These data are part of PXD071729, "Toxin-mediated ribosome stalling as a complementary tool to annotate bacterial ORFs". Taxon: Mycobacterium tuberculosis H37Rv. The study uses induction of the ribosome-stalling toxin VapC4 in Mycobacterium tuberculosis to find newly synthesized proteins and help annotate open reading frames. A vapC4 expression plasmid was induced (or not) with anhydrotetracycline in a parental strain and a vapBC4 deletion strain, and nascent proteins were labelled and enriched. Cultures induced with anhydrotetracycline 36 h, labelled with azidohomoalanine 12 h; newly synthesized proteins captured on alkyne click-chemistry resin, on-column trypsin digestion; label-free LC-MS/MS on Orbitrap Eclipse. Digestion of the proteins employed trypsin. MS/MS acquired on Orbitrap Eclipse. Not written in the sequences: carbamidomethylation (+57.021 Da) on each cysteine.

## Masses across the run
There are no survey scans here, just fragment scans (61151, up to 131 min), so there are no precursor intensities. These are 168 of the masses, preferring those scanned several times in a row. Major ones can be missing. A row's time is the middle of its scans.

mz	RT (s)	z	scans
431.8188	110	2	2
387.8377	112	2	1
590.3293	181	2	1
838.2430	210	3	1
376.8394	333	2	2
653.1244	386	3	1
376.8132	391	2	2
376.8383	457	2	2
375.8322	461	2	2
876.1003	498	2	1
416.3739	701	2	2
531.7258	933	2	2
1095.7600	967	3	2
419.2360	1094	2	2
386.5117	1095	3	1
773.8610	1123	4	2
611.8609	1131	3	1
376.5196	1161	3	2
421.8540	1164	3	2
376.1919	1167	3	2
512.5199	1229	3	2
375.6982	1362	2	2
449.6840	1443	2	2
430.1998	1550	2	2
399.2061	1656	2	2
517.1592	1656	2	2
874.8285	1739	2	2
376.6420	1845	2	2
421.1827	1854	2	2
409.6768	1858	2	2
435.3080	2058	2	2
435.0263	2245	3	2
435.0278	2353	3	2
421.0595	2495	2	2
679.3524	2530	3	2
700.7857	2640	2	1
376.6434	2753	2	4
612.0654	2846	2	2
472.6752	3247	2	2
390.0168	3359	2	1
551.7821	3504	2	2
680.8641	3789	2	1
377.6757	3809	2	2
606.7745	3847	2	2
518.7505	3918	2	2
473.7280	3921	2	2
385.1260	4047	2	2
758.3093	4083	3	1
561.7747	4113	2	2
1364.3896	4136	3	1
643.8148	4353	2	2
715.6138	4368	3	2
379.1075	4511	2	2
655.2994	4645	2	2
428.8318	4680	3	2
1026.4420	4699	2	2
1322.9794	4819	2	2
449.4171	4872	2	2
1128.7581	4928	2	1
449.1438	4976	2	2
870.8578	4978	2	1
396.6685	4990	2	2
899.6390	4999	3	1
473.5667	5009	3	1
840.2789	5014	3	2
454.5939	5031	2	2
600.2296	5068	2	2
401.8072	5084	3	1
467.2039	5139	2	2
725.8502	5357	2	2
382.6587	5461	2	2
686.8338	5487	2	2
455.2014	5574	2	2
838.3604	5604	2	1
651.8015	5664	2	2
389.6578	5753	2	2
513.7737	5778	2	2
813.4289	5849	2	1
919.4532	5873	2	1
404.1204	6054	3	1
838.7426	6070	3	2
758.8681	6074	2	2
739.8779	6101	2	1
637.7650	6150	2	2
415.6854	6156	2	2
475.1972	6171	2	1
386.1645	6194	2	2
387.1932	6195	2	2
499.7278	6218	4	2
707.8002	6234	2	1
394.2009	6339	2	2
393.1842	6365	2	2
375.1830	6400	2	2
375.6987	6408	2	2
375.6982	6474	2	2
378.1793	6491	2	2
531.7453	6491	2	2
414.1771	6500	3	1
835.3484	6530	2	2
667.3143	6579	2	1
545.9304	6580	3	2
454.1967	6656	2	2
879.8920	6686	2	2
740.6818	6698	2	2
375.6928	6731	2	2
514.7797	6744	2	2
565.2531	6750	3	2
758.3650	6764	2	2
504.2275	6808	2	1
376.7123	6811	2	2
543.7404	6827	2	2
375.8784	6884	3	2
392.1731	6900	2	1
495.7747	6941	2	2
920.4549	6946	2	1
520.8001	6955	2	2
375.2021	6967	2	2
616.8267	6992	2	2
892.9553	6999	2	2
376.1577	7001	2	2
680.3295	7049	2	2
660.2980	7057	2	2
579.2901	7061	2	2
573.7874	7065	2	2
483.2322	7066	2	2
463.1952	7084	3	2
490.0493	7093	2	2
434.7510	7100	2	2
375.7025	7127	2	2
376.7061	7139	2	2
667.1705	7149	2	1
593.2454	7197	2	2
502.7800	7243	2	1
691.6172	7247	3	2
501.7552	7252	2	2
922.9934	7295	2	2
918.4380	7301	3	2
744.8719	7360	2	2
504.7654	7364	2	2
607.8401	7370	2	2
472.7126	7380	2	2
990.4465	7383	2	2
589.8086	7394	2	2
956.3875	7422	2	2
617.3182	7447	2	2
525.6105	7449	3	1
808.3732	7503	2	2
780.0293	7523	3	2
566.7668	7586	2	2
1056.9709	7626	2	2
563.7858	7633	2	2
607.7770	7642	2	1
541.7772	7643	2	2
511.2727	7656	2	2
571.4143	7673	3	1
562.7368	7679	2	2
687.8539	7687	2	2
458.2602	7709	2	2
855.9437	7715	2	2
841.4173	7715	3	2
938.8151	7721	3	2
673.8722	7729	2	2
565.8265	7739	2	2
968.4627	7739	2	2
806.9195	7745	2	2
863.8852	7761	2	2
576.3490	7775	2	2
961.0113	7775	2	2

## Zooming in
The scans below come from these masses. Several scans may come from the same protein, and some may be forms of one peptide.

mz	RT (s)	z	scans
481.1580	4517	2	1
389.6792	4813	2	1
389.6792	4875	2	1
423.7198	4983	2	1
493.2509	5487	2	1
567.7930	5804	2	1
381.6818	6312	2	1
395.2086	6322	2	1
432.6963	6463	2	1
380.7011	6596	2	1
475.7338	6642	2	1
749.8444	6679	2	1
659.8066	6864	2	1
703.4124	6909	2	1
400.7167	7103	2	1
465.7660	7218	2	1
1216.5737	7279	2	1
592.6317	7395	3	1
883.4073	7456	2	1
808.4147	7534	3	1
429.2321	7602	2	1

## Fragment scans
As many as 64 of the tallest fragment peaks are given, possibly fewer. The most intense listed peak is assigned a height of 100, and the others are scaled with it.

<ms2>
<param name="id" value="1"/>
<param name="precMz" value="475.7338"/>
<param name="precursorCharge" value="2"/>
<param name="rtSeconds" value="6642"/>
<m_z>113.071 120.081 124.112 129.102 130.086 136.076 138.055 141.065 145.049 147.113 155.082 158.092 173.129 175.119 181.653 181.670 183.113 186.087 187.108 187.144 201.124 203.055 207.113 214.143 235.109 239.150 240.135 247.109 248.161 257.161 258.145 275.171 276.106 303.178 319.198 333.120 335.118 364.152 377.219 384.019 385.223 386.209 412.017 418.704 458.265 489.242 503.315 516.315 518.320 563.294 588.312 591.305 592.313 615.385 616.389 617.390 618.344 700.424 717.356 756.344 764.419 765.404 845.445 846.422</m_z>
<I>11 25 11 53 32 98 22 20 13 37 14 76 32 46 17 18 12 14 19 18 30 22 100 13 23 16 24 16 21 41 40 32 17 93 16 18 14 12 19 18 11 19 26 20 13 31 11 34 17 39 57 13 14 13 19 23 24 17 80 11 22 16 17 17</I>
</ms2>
What it could be:
1) NAM(+15.99)DALATK - 90%
From: Carboxypeptidase Rv3627c (Rv3627c, O06380)
Fragment assignments: 158.092: a2+ | 129.102: y1-H2O+ | 147.113: y1+ | 130.086: y1-NH3+ | 618.344: y6+ | 248.161: y2+ | 333.120: b3+ | 319.198: y3+ | 186.087: b2+ | 503.315: y5+

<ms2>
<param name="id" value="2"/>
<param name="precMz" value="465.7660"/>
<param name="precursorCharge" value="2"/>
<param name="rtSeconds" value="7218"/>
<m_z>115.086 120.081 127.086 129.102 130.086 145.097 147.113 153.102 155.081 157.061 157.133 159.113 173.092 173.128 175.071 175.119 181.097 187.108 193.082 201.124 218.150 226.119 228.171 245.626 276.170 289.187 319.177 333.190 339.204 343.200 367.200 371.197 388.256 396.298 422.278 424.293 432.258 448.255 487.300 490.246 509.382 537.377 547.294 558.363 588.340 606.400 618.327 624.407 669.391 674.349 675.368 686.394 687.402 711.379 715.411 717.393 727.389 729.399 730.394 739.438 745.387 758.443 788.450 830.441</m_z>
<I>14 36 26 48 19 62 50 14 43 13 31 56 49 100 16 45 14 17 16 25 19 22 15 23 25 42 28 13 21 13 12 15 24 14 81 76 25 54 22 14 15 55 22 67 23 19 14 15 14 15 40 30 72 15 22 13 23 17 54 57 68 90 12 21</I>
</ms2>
What it could be:
1) ATAEGLVAAK - 99%
From: Elongation factor Ts (tsf, P9WNM1)
Fragment assignments: 758.443: y8+ | 687.402: y7+ | 558.363: y6+ | 145.097: a2+ | 147.113: y1+ | 173.092: b2+ | 129.102: y1-H2O+ | 155.081: b2-H2O+ | 289.187: y3+ | 201.124: y2-NH3+ | 388.256: y4+ | 226.119: b3-H2O+ | 130.086: y1-NH3+ | 218.150: y2+ | 669.391: y7-H2O+

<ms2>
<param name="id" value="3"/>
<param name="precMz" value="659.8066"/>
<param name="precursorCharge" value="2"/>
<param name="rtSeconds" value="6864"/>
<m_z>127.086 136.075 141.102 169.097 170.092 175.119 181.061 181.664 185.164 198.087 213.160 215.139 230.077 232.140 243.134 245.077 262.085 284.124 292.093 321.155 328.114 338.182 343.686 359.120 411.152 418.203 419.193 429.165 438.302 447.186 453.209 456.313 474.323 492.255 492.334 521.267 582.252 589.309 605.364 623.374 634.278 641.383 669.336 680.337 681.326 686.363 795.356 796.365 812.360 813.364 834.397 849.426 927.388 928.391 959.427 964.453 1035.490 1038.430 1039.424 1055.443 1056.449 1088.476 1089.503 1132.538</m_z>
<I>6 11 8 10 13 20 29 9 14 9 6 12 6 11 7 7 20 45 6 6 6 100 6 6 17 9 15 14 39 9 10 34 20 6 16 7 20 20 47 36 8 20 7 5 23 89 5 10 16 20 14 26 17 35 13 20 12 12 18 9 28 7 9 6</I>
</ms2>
What it could be:
1) GEPADYPPPGYR - 99%
From: Cell division protein SepF (sepF, P9WGJ5)
Fragment assignments: 338.182: y2+ | 686.363: y6+ | 284.124: b3+ | 849.426: y7+ | 175.119: y1+ | 964.453: y8+ | 589.309: y5+ | 1035.490: y9+ | 136.075: Imm-Y | 447.186: int PADY | 669.336: y6-NH3+ | 492.255: y4+ | 343.686: y6++ | 321.155: y2-NH3+ | 1132.538: y10+
Probably mixed in: NM(+15.99)QDMVEDYR, 2+, precursor 658.77. Ions: 262.085: b2+ | 453.209: y3+ | 582.252: y4+ | 812.360: y6+ | 927.388: y7+ | 1055.443: y8+

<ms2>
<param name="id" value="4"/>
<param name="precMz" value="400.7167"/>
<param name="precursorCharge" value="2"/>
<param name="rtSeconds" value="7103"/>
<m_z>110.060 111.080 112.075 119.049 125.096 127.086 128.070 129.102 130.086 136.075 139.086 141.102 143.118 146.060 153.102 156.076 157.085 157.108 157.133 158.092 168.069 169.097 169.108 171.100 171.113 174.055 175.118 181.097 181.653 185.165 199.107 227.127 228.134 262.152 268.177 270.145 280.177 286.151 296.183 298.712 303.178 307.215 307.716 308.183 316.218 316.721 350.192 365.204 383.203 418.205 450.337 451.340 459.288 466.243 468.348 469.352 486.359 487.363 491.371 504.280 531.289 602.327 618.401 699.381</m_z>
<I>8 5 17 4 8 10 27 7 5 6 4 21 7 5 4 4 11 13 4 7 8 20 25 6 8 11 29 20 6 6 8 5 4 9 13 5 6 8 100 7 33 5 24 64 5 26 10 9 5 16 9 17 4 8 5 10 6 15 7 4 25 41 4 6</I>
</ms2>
What it could be:
1) TPALDAGR - 99%
From: Carboxypeptidase Rv3627c (Rv3627c, O06380)
Fragment assignments: 602.327: y6+ | 303.178: y3+ | 175.118: y1+ | 531.289: y5+ | 181.097: b2-H2O+ | 418.205: y4+ | 157.108: y1-H2O+ | 350.192: y7++ | 286.151: y3-NH3+ | 199.107: b2+ | 171.113: a2+ | 158.092: y1-NH3+ | 699.381: y7+ | 270.145: b3+

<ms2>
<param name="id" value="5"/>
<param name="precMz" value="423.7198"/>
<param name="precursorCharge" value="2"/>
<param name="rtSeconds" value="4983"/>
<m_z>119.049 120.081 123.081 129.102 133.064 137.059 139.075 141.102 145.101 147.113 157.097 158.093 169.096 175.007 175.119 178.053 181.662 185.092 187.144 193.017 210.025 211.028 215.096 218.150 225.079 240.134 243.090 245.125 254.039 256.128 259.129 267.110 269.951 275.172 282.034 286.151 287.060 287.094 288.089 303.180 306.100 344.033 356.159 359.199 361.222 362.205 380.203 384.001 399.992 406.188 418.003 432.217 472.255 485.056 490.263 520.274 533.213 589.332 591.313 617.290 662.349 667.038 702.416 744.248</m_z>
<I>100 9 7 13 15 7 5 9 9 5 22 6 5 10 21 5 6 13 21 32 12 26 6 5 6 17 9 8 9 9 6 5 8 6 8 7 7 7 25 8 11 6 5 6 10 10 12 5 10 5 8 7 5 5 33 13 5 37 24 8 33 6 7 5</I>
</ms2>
What it could be:
1) SPAASASGAK - 99%
From: RNA polymerase sigma factor SigA (sigA, P9WGI1)
Fragment assignments: 662.349: y8+ | 591.313: y7+ | 157.097: a2+ | 129.102: y1-H2O+ | 520.274: y6+ | 185.092: b2+ | 380.203: y9++ | 362.205: y4+ | 256.128: b3+ | 275.172: y3+ | 218.150: y2+ | 147.113: y1+

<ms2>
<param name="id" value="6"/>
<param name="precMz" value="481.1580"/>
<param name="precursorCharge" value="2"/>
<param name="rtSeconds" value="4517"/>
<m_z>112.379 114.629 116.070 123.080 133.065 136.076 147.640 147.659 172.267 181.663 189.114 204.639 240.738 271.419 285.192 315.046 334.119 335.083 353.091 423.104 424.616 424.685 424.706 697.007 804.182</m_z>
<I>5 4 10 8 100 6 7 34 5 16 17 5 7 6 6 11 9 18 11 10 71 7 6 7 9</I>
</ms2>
What it could be: no reliable match

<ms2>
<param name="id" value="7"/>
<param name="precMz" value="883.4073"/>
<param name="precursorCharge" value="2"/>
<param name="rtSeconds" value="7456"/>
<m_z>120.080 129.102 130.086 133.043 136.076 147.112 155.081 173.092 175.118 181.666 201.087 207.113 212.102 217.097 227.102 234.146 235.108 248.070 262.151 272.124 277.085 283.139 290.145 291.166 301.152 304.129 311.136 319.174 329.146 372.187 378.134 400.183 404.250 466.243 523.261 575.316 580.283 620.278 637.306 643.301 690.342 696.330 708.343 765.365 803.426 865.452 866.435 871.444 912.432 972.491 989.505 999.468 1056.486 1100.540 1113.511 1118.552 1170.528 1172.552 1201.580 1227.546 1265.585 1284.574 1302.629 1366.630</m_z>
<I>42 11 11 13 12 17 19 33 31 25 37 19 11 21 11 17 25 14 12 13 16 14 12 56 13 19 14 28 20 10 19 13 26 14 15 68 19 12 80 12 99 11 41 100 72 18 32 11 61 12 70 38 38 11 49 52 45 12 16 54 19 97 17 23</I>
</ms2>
What it could be:
1) AEAGATM(+15.99)EWIDGNIGSK - 99%
From: Iron-sulfur cluster assembly SufBD family protein Rv1461 (Rv1461, P9WFP7)
Fragment assignments: 690.342: y7+ | 803.426: y8+ | 989.505: y9+ | 575.316: y6+ | 291.166: y3+ | 1118.552: y10+ | 201.087: b2+ | 173.092: a2+ | 404.250: y4+ | 1366.630: y12+ | 329.146: b4+ | 378.134: int TM(+15.99)E | 1265.585: y11+ | 1302.629: y12-CH4SO+ | 234.146: y2+ | 147.112: y1+ | 1201.580: y11-CH4SO+ | 311.136: b4-H2O+ | 272.124: b3+ | 301.152: a4+ | 400.183: b5+ | 130.086: y1-NH3+ | 129.102: y1-H2O+ | 1100.540: y10-H2O+ | 372.187: a5+
Probably mixed in: FSSCGGGGGSFGAGGGFGSR, 2+, precursor 883.37. Ions: 175.118: y1+ | 235.108: b2+ | 262.151: y2+ | 319.174: y3+ | 466.243: y4+ | 523.261: y5+ | 580.283: y6+ | 637.306: y7+ | 708.343: y8+ | 765.365: y9+ | 912.432: y10+ | 999.468: y11+ | 1056.486: y12+ | 1113.511: y13+ | 1170.528: y14+ | 1227.546: y15+ | 1284.574: y16+

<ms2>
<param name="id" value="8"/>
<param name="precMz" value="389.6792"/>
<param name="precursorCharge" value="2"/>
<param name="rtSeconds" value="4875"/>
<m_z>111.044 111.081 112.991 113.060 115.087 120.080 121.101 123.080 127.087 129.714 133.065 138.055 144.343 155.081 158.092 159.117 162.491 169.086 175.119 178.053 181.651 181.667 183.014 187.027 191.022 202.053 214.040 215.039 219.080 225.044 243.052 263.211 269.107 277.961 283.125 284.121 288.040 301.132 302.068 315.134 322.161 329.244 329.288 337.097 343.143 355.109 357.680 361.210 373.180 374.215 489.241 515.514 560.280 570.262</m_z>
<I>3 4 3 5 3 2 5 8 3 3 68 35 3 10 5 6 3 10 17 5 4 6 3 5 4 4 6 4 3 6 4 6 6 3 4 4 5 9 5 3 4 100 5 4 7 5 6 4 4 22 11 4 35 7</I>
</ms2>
What it could be:
1) AM(+15.99)ADQAR - 95%
From: RNA polymerase sigma factor SigA (sigA, P9WGI1)
Fragment assignments: 560.280: y5+ | 374.215: y3+ | 175.119: y1+ | 489.241: y4+ | 155.081: b2-CH4SO+ | 357.680: precursor-CH4SO++ | 158.092: y1-NH3+ | 219.080: b2+

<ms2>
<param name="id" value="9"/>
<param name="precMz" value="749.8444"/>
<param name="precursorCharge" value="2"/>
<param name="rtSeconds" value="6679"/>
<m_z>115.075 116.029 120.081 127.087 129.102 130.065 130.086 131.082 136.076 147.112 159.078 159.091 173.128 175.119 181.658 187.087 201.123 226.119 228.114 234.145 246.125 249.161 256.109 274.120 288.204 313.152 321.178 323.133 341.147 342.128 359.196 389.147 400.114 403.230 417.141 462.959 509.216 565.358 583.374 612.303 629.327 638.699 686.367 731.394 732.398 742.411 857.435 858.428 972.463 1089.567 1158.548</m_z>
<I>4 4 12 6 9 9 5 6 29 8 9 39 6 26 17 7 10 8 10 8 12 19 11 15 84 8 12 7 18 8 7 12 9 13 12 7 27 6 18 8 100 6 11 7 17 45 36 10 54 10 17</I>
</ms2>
What it could be:
1) (-17.03)-QAASWDDLPEDIR - 99%
From: Iron-sulfur cluster assembly SufBD family protein Rv1461 (Rv1461, P9WFP7)
Fragment assignments: 629.327: y5+ | 288.204: y2+ | 972.463: y8+ | 742.411: y6+ | 159.091: Imm-W | 857.435: y7+ | 509.216: b5-H2O+ | 175.119: y1+ | 341.147: b4+ | 1158.548: y9+ | 274.120: int SW | 403.230: y3+ | 389.147: int SWD | 417.141: int WDD | 246.125: int SW-CO | 256.109: int SW-H2O | 159.078: int AS | 342.128: int PED | 226.119: a3+ | 612.303: y5-NH3+ | 313.152: a4+ | 323.133: b4-H2O+ | 131.082: int AS-CO

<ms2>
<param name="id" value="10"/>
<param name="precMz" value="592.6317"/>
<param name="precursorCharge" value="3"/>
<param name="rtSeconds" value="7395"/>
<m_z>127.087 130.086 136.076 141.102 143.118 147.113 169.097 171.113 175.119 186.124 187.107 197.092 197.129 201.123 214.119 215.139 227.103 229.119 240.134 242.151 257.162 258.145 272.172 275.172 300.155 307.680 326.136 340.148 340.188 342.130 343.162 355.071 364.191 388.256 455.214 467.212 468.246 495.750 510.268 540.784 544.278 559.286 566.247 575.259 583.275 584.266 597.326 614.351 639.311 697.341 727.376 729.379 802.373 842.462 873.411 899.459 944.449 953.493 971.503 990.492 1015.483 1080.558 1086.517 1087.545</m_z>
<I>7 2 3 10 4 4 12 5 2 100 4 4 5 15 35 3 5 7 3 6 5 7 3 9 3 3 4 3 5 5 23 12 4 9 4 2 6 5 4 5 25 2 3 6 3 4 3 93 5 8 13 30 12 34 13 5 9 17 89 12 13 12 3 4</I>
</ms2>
What it could be:
1) DIAVTDYVTAPAGTEPR - 90%
From: GMP reductase (guaB1, P9WKI3)
Fragment assignments: 201.123: a2+ | 727.376: y7+ | 229.119: b2+ | 899.459: y9+ | 364.191: y7++ | 272.172: y2+ | 136.076: Imm-Y | 300.155: b3+ | 559.286: y5+ | 175.119: y1+

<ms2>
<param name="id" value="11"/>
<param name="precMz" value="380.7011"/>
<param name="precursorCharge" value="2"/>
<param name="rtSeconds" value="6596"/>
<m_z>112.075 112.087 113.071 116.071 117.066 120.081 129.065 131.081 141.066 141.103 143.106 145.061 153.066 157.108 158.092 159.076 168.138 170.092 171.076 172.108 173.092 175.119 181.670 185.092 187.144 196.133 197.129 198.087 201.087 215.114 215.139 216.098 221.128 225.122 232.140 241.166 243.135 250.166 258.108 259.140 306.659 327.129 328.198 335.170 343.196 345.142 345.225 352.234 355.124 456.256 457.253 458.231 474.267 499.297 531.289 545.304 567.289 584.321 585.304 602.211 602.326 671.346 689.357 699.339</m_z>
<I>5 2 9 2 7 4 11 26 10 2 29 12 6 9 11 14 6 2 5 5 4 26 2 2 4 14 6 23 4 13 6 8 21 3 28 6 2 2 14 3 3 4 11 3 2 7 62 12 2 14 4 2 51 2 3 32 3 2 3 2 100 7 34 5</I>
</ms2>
What it could be:
1) ASGAEIGR - 99%
From: DNA-directed RNA polymerase subunit alpha (rpoA, P9WGZ1)
Fragment assignments: 602.326: y6+ | 345.225: y3+ | 474.267: y4+ | 689.357: y7+ | 545.304: y5+ | 232.140: y2+ | 175.119: y1+ | 131.081: a2+ | 198.087: b3-H2O+ | 159.076: b2+ | 456.256: y4-H2O+ | 258.108: int GAE | 215.114: y2-NH3+ | 145.061: int SG | 129.065: int GA | 328.198: y3-NH3+ | 158.092: y1-NH3+ | 141.066: b2-H2O+ | 157.108: y1-H2O+ | 216.098: b3+ | 671.346: y7-H2O+ | 117.066: int SG-CO | 345.142: int SGAE | 215.139: int EI-CO | 173.092: int AE-CO | 201.087: int AE | 585.304: y6-NH3+ | 225.122: int EI-H2O | 112.087: Imm-R-NH3 | 584.321: y6-H2O+ | 243.135: int EI

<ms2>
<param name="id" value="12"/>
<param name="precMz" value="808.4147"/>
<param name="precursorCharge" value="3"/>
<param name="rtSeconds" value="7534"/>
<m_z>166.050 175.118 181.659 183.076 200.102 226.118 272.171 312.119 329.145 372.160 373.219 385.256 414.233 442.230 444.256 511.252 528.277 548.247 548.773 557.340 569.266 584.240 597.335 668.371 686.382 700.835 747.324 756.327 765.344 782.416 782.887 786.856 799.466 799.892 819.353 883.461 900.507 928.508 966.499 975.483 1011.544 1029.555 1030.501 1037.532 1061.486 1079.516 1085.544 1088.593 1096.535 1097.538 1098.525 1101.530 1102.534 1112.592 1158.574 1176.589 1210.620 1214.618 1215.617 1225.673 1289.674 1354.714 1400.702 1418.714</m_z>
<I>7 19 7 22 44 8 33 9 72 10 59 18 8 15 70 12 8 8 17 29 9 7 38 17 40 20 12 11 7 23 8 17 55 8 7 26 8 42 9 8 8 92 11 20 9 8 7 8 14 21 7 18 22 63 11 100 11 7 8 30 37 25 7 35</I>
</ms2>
What it could be:
1) VGVTGNPANTNALIAM(+15.99)TNAPDIPR - 99%
From: Malate dehydrogenase (mdh, P9WK13)
Fragment assignments: 597.335: y5+ | 272.171: y2+ | 883.461: y8+ | 782.416: y7+ | 1102.534: y10+ isotope | 1037.532: y10-CH4SO+ | 175.118: y1+ | 385.256: y3+ | 1101.530: y10+ | 668.371: y6+ | 442.230: y8++ | 1096.535: b12+ | 511.252: b6-NH3+ | 1030.501: y9+ | 966.499: y9-CH4SO+ | 1215.617: y11+ isotope | 528.277: b6+ | 414.233: b5+ | 1079.516: b12-NH3+ | 1214.618: y11+
Probably mixed in: AQEIM(+15.99)TELEIAPTR, 2+, precursor 809.41. Ions: 200.102: b2+ | 329.145: b3+ | 373.219: y3+ | 444.256: y4+ | 557.340: y5+ | 686.382: y6+ | 799.466: y7+ | 819.353: b7+ | 928.508: y8+ | 1029.555: y9+ | 1061.486: b9+ | 1176.589: y10+ | 1289.674: y11+ | 1418.714: y12+

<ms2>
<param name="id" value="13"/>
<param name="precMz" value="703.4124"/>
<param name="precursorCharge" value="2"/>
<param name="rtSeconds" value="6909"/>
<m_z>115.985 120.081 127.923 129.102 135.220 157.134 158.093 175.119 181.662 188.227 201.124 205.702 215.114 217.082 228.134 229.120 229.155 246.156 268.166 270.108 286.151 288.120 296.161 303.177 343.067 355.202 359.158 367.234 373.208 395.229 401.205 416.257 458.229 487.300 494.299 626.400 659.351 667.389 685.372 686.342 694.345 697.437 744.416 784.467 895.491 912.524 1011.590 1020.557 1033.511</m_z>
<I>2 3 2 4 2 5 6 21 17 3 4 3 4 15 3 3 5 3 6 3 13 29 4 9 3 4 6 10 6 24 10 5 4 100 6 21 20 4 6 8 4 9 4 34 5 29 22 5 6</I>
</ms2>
What it could be:
1) (-17.03)-QLAVVQSAPLIQR - 99%
From: Carboxypeptidase Rv3627c (Rv3627c, O06380)
Fragment assignments: 784.467: y7+ | 912.524: y8+ | 395.229: b4+ | 1011.590: y9+ | 175.119: y1+ | 626.400: y5+ | 286.151: y2-NH3+ | 367.234: a4+ | 697.437: y6+ | 303.177: y2+ | 158.093: y1-NH3+ | 494.299: b5+ | 268.166: a3+ | 416.257: y3+ | 895.491: y8-NH3+ | 296.161: b3+ | 228.134: int VQ

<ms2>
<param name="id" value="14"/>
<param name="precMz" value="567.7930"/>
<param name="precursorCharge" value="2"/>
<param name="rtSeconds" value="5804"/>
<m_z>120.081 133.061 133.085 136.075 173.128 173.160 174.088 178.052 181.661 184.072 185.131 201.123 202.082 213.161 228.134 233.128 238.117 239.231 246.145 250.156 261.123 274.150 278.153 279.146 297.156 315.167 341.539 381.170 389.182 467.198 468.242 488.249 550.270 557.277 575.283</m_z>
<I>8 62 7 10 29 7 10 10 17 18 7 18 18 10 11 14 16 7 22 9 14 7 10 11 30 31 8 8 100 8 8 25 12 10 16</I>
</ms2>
What it could be: unknown

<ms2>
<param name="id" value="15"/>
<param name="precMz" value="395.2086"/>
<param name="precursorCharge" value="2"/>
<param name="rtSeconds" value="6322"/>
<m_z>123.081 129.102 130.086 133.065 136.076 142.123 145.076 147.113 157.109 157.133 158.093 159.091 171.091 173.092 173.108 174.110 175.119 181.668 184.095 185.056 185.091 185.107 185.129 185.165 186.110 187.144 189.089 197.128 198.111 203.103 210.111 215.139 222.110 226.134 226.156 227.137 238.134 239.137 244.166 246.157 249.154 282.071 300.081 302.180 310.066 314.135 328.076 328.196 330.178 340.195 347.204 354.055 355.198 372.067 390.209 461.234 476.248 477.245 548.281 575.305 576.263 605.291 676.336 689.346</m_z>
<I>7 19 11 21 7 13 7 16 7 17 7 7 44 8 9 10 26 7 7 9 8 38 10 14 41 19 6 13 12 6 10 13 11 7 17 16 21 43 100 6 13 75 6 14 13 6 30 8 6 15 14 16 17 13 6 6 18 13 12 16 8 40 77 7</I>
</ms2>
What it could be:
1) IAEETAR - 99%
From: Elongation factor Ts (tsf, P9WNM1)
Fragment assignments: 676.336: y6+ | 605.291: y5+ | 175.119: y1+ | 476.248: y4+ | 157.133: a2+ | 347.204: y3+ | 185.129: b2+ | 157.109: y1-H2O+ | 158.093: y1-NH3+ | 246.157: y2+ | 330.178: y3-NH3+

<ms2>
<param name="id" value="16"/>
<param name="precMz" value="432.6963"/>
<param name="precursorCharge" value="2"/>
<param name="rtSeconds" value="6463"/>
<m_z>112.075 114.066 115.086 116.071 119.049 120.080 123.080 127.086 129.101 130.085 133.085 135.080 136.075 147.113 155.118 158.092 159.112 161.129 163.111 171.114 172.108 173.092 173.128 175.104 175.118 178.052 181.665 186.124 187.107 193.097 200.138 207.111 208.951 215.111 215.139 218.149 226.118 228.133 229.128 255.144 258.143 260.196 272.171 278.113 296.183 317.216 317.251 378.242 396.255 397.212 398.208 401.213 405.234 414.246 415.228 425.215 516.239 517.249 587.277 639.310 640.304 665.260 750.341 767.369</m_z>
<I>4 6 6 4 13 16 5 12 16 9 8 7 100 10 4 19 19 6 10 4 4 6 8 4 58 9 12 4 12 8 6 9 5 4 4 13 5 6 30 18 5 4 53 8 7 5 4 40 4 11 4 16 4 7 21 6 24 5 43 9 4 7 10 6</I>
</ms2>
What it could be:
1) GGYADEPR - 99%
From: Cell division protein SepF (sepF, P9WGJ5)
Fragment assignments: 136.075: Imm-Y | 175.118: y1+ | 272.171: y2+ | 587.277: y5+ | 516.239: y4+ | 158.092: y1-NH3+ | 255.144: y2-NH3+ | 401.213: y3+ | 750.341: y6+ | 278.113: b3+

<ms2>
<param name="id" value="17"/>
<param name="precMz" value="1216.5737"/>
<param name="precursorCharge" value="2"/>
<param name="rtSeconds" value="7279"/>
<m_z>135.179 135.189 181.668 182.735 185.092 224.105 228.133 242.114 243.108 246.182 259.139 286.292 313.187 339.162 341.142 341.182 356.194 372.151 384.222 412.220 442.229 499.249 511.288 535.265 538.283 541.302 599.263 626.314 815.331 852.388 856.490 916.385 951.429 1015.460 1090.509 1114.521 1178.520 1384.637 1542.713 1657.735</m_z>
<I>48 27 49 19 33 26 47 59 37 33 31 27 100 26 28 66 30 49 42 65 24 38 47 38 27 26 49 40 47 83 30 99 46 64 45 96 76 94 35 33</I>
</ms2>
What it could be:
1) LSPSGVAVDSAGNVYVTSEGM(+15.99)YGR - 90%
From: Serine/threonine-protein kinase PknD (pknD, P9WI79)
Fragment assignments: 916.385: y8+ | 1114.521: y10-CH4SO+ | 852.388: y8-CH4SO+ | 1178.520: y10+ | 341.182: int PSGV | 412.220: int PSGVA | 1015.460: y9+ | 242.114: int PSG | 599.263: y5+ | 815.331: y7+ | 511.288: int PSGVAV | 228.133: int GVA | 535.265: y5-CH4SO+ | 243.108: int AGN | 224.105: int PSG-H2O | 541.302: b6+ | 442.229: b5+

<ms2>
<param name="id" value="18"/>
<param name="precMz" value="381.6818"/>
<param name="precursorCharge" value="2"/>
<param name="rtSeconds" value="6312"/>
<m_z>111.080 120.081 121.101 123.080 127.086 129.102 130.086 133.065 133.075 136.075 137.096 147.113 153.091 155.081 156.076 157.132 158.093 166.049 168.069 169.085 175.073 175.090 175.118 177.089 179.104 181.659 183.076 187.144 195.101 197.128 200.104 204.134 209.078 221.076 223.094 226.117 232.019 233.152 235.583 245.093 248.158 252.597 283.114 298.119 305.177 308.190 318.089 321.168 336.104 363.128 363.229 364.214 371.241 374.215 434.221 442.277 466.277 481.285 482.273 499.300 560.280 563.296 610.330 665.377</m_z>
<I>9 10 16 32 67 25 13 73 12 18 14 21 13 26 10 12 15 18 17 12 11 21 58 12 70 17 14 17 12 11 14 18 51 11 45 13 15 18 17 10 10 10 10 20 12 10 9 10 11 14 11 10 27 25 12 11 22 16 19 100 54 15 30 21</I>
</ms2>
Compared with scan 8, the neutral mass is about 15.99 Da lighter. The peaks in common include scan 8's y1+, y3+ and y5+.
What it could be:
1) AMADQAR - 70%
2) another sequence or form - 30%
From: RNA polymerase sigma factor SigA (sigA, P9WGI1), if the peptide is right
Fragment assignments: 175.118: y1+ | 560.280: y5+ | 374.215: y3+ | 175.090: a2+ | 158.093: y1-NH3+

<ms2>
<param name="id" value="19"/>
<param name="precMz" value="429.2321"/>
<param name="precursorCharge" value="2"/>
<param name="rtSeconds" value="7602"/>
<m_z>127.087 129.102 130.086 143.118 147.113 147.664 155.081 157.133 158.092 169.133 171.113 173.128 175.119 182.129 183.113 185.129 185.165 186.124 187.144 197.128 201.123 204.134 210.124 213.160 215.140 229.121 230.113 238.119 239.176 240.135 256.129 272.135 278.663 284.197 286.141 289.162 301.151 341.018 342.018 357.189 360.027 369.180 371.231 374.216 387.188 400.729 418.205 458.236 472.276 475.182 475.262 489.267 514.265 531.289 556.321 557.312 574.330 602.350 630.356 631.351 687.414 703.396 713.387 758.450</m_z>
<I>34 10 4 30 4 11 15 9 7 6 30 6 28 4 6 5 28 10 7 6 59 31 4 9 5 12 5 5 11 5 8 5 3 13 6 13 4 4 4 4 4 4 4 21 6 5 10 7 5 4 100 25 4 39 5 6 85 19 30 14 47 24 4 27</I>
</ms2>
What it could be: unknown

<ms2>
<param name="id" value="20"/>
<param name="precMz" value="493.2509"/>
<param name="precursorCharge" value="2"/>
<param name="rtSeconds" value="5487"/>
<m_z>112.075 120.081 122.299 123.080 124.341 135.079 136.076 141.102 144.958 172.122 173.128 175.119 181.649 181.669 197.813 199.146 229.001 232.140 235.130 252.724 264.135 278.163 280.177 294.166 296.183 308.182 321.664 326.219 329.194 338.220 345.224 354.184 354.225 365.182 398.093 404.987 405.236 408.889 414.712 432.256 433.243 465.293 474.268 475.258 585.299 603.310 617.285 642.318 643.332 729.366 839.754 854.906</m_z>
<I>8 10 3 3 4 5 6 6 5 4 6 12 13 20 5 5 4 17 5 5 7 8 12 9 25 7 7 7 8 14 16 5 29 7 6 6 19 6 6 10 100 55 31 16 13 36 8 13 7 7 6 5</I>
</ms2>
What it could be:
1) (-17.03)-QASLEELGR - 99%
From: Probable cell division protein WhiA (whiA, P9WF45)
Fragment assignments: 603.310: y5+ | 474.268: y4+ | 232.140: y2+ | 345.224: y3+ | 585.299: y5-H2O+ | 175.119: y1+ | 365.182: b4-H2O+

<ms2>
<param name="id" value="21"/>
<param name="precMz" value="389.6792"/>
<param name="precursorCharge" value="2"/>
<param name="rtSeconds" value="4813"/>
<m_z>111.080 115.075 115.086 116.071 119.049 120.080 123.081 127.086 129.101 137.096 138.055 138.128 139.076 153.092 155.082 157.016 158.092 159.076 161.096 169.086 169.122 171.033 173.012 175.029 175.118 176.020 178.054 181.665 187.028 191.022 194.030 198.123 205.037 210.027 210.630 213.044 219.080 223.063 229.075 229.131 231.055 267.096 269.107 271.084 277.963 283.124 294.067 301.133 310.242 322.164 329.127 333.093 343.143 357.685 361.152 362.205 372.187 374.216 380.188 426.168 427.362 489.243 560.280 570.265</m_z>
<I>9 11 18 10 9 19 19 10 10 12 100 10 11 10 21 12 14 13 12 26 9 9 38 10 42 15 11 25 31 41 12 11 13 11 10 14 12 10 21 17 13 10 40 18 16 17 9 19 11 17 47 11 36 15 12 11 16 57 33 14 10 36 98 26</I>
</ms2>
The same precursor as scan 8. Recurring here: scan 8's b2+, y1+, y3+, y4+ and y5+.
What it could be:
1) AM(+15.99)ADQAR - 95%
From: RNA polymerase sigma factor SigA (sigA, P9WGI1)
Fragment assignments: 560.280: y5+ | 374.216: y3+ | 175.118: y1+ | 489.243: y4+ | 155.082: b2-CH4SO+ | 229.131: y2-NH3+ | 158.092: y1-NH3+ | 219.080: b2+

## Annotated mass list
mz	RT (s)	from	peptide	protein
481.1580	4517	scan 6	no label	-
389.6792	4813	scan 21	AM(+15.99)ADQAR	sigA
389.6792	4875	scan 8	AM(+15.99)ADQAR	sigA
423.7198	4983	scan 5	SPAASASGAK	sigA
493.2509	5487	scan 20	(-17.03)-QASLEELGR	whiA
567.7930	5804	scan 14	no label	-
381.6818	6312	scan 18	AMADQAR (uncertain)	sigA, if the peptide is right
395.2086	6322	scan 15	IAEETAR	tsf
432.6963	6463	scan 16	GGYADEPR	sepF
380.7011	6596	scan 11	ASGAEIGR	rpoA
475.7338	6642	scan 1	NAM(+15.99)DALATK	Rv3627c
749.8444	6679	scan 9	(-17.03)-QAASWDDLPEDIR	Rv1461
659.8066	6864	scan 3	GEPADYPPPGYR	sepF
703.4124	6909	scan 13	(-17.03)-QLAVVQSAPLIQR	Rv3627c
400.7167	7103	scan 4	TPALDAGR	Rv3627c
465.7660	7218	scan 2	ATAEGLVAAK	tsf
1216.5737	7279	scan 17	LSPSGVAVDSAGNVYVTSEGM(+15.99)YGR	pknD
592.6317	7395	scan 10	DIAVTDYVTAPAGTEPR	guaB1
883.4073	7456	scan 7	AEAGATM(+15.99)EWIDGNIGSK	Rv1461
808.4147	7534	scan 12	VGVTGNPANTNALIAM(+15.99)TNAPDIPR	mdh
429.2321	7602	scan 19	no label	-

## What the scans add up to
- Scans 1, 4 and 13: 3 peptides of Carboxypeptidase Rv3627c (Rv3627c, O06380). These scans cover residues 244-251, 275-287 and 445-453 of its 461 residues.
- Scans 2 and 15: 2 peptides of Elongation factor Ts (tsf, P9WNM1). These scans cover residues 56-65 and 204-210 of its 271 residues.
- Scans 3 and 16: 2 peptides of Cell division protein SepF (sepF, P9WGJ5). These scans cover residues 63-82 of its 218 residues.
- Scans 5, 8 and 21: 2 peptides of RNA polymerase sigma factor SigA (sigA, P9WGI1). These scans cover residues 21-30 and 358-364 of its 528 residues. Scan 18 may belong here too.
- Scans 7 and 9: 2 peptides of Iron-sulfur cluster assembly SufBD family protein Rv1461 (Rv1461, P9WFP7). These scans cover residues 109-121 and 659-675 of its 846 residues.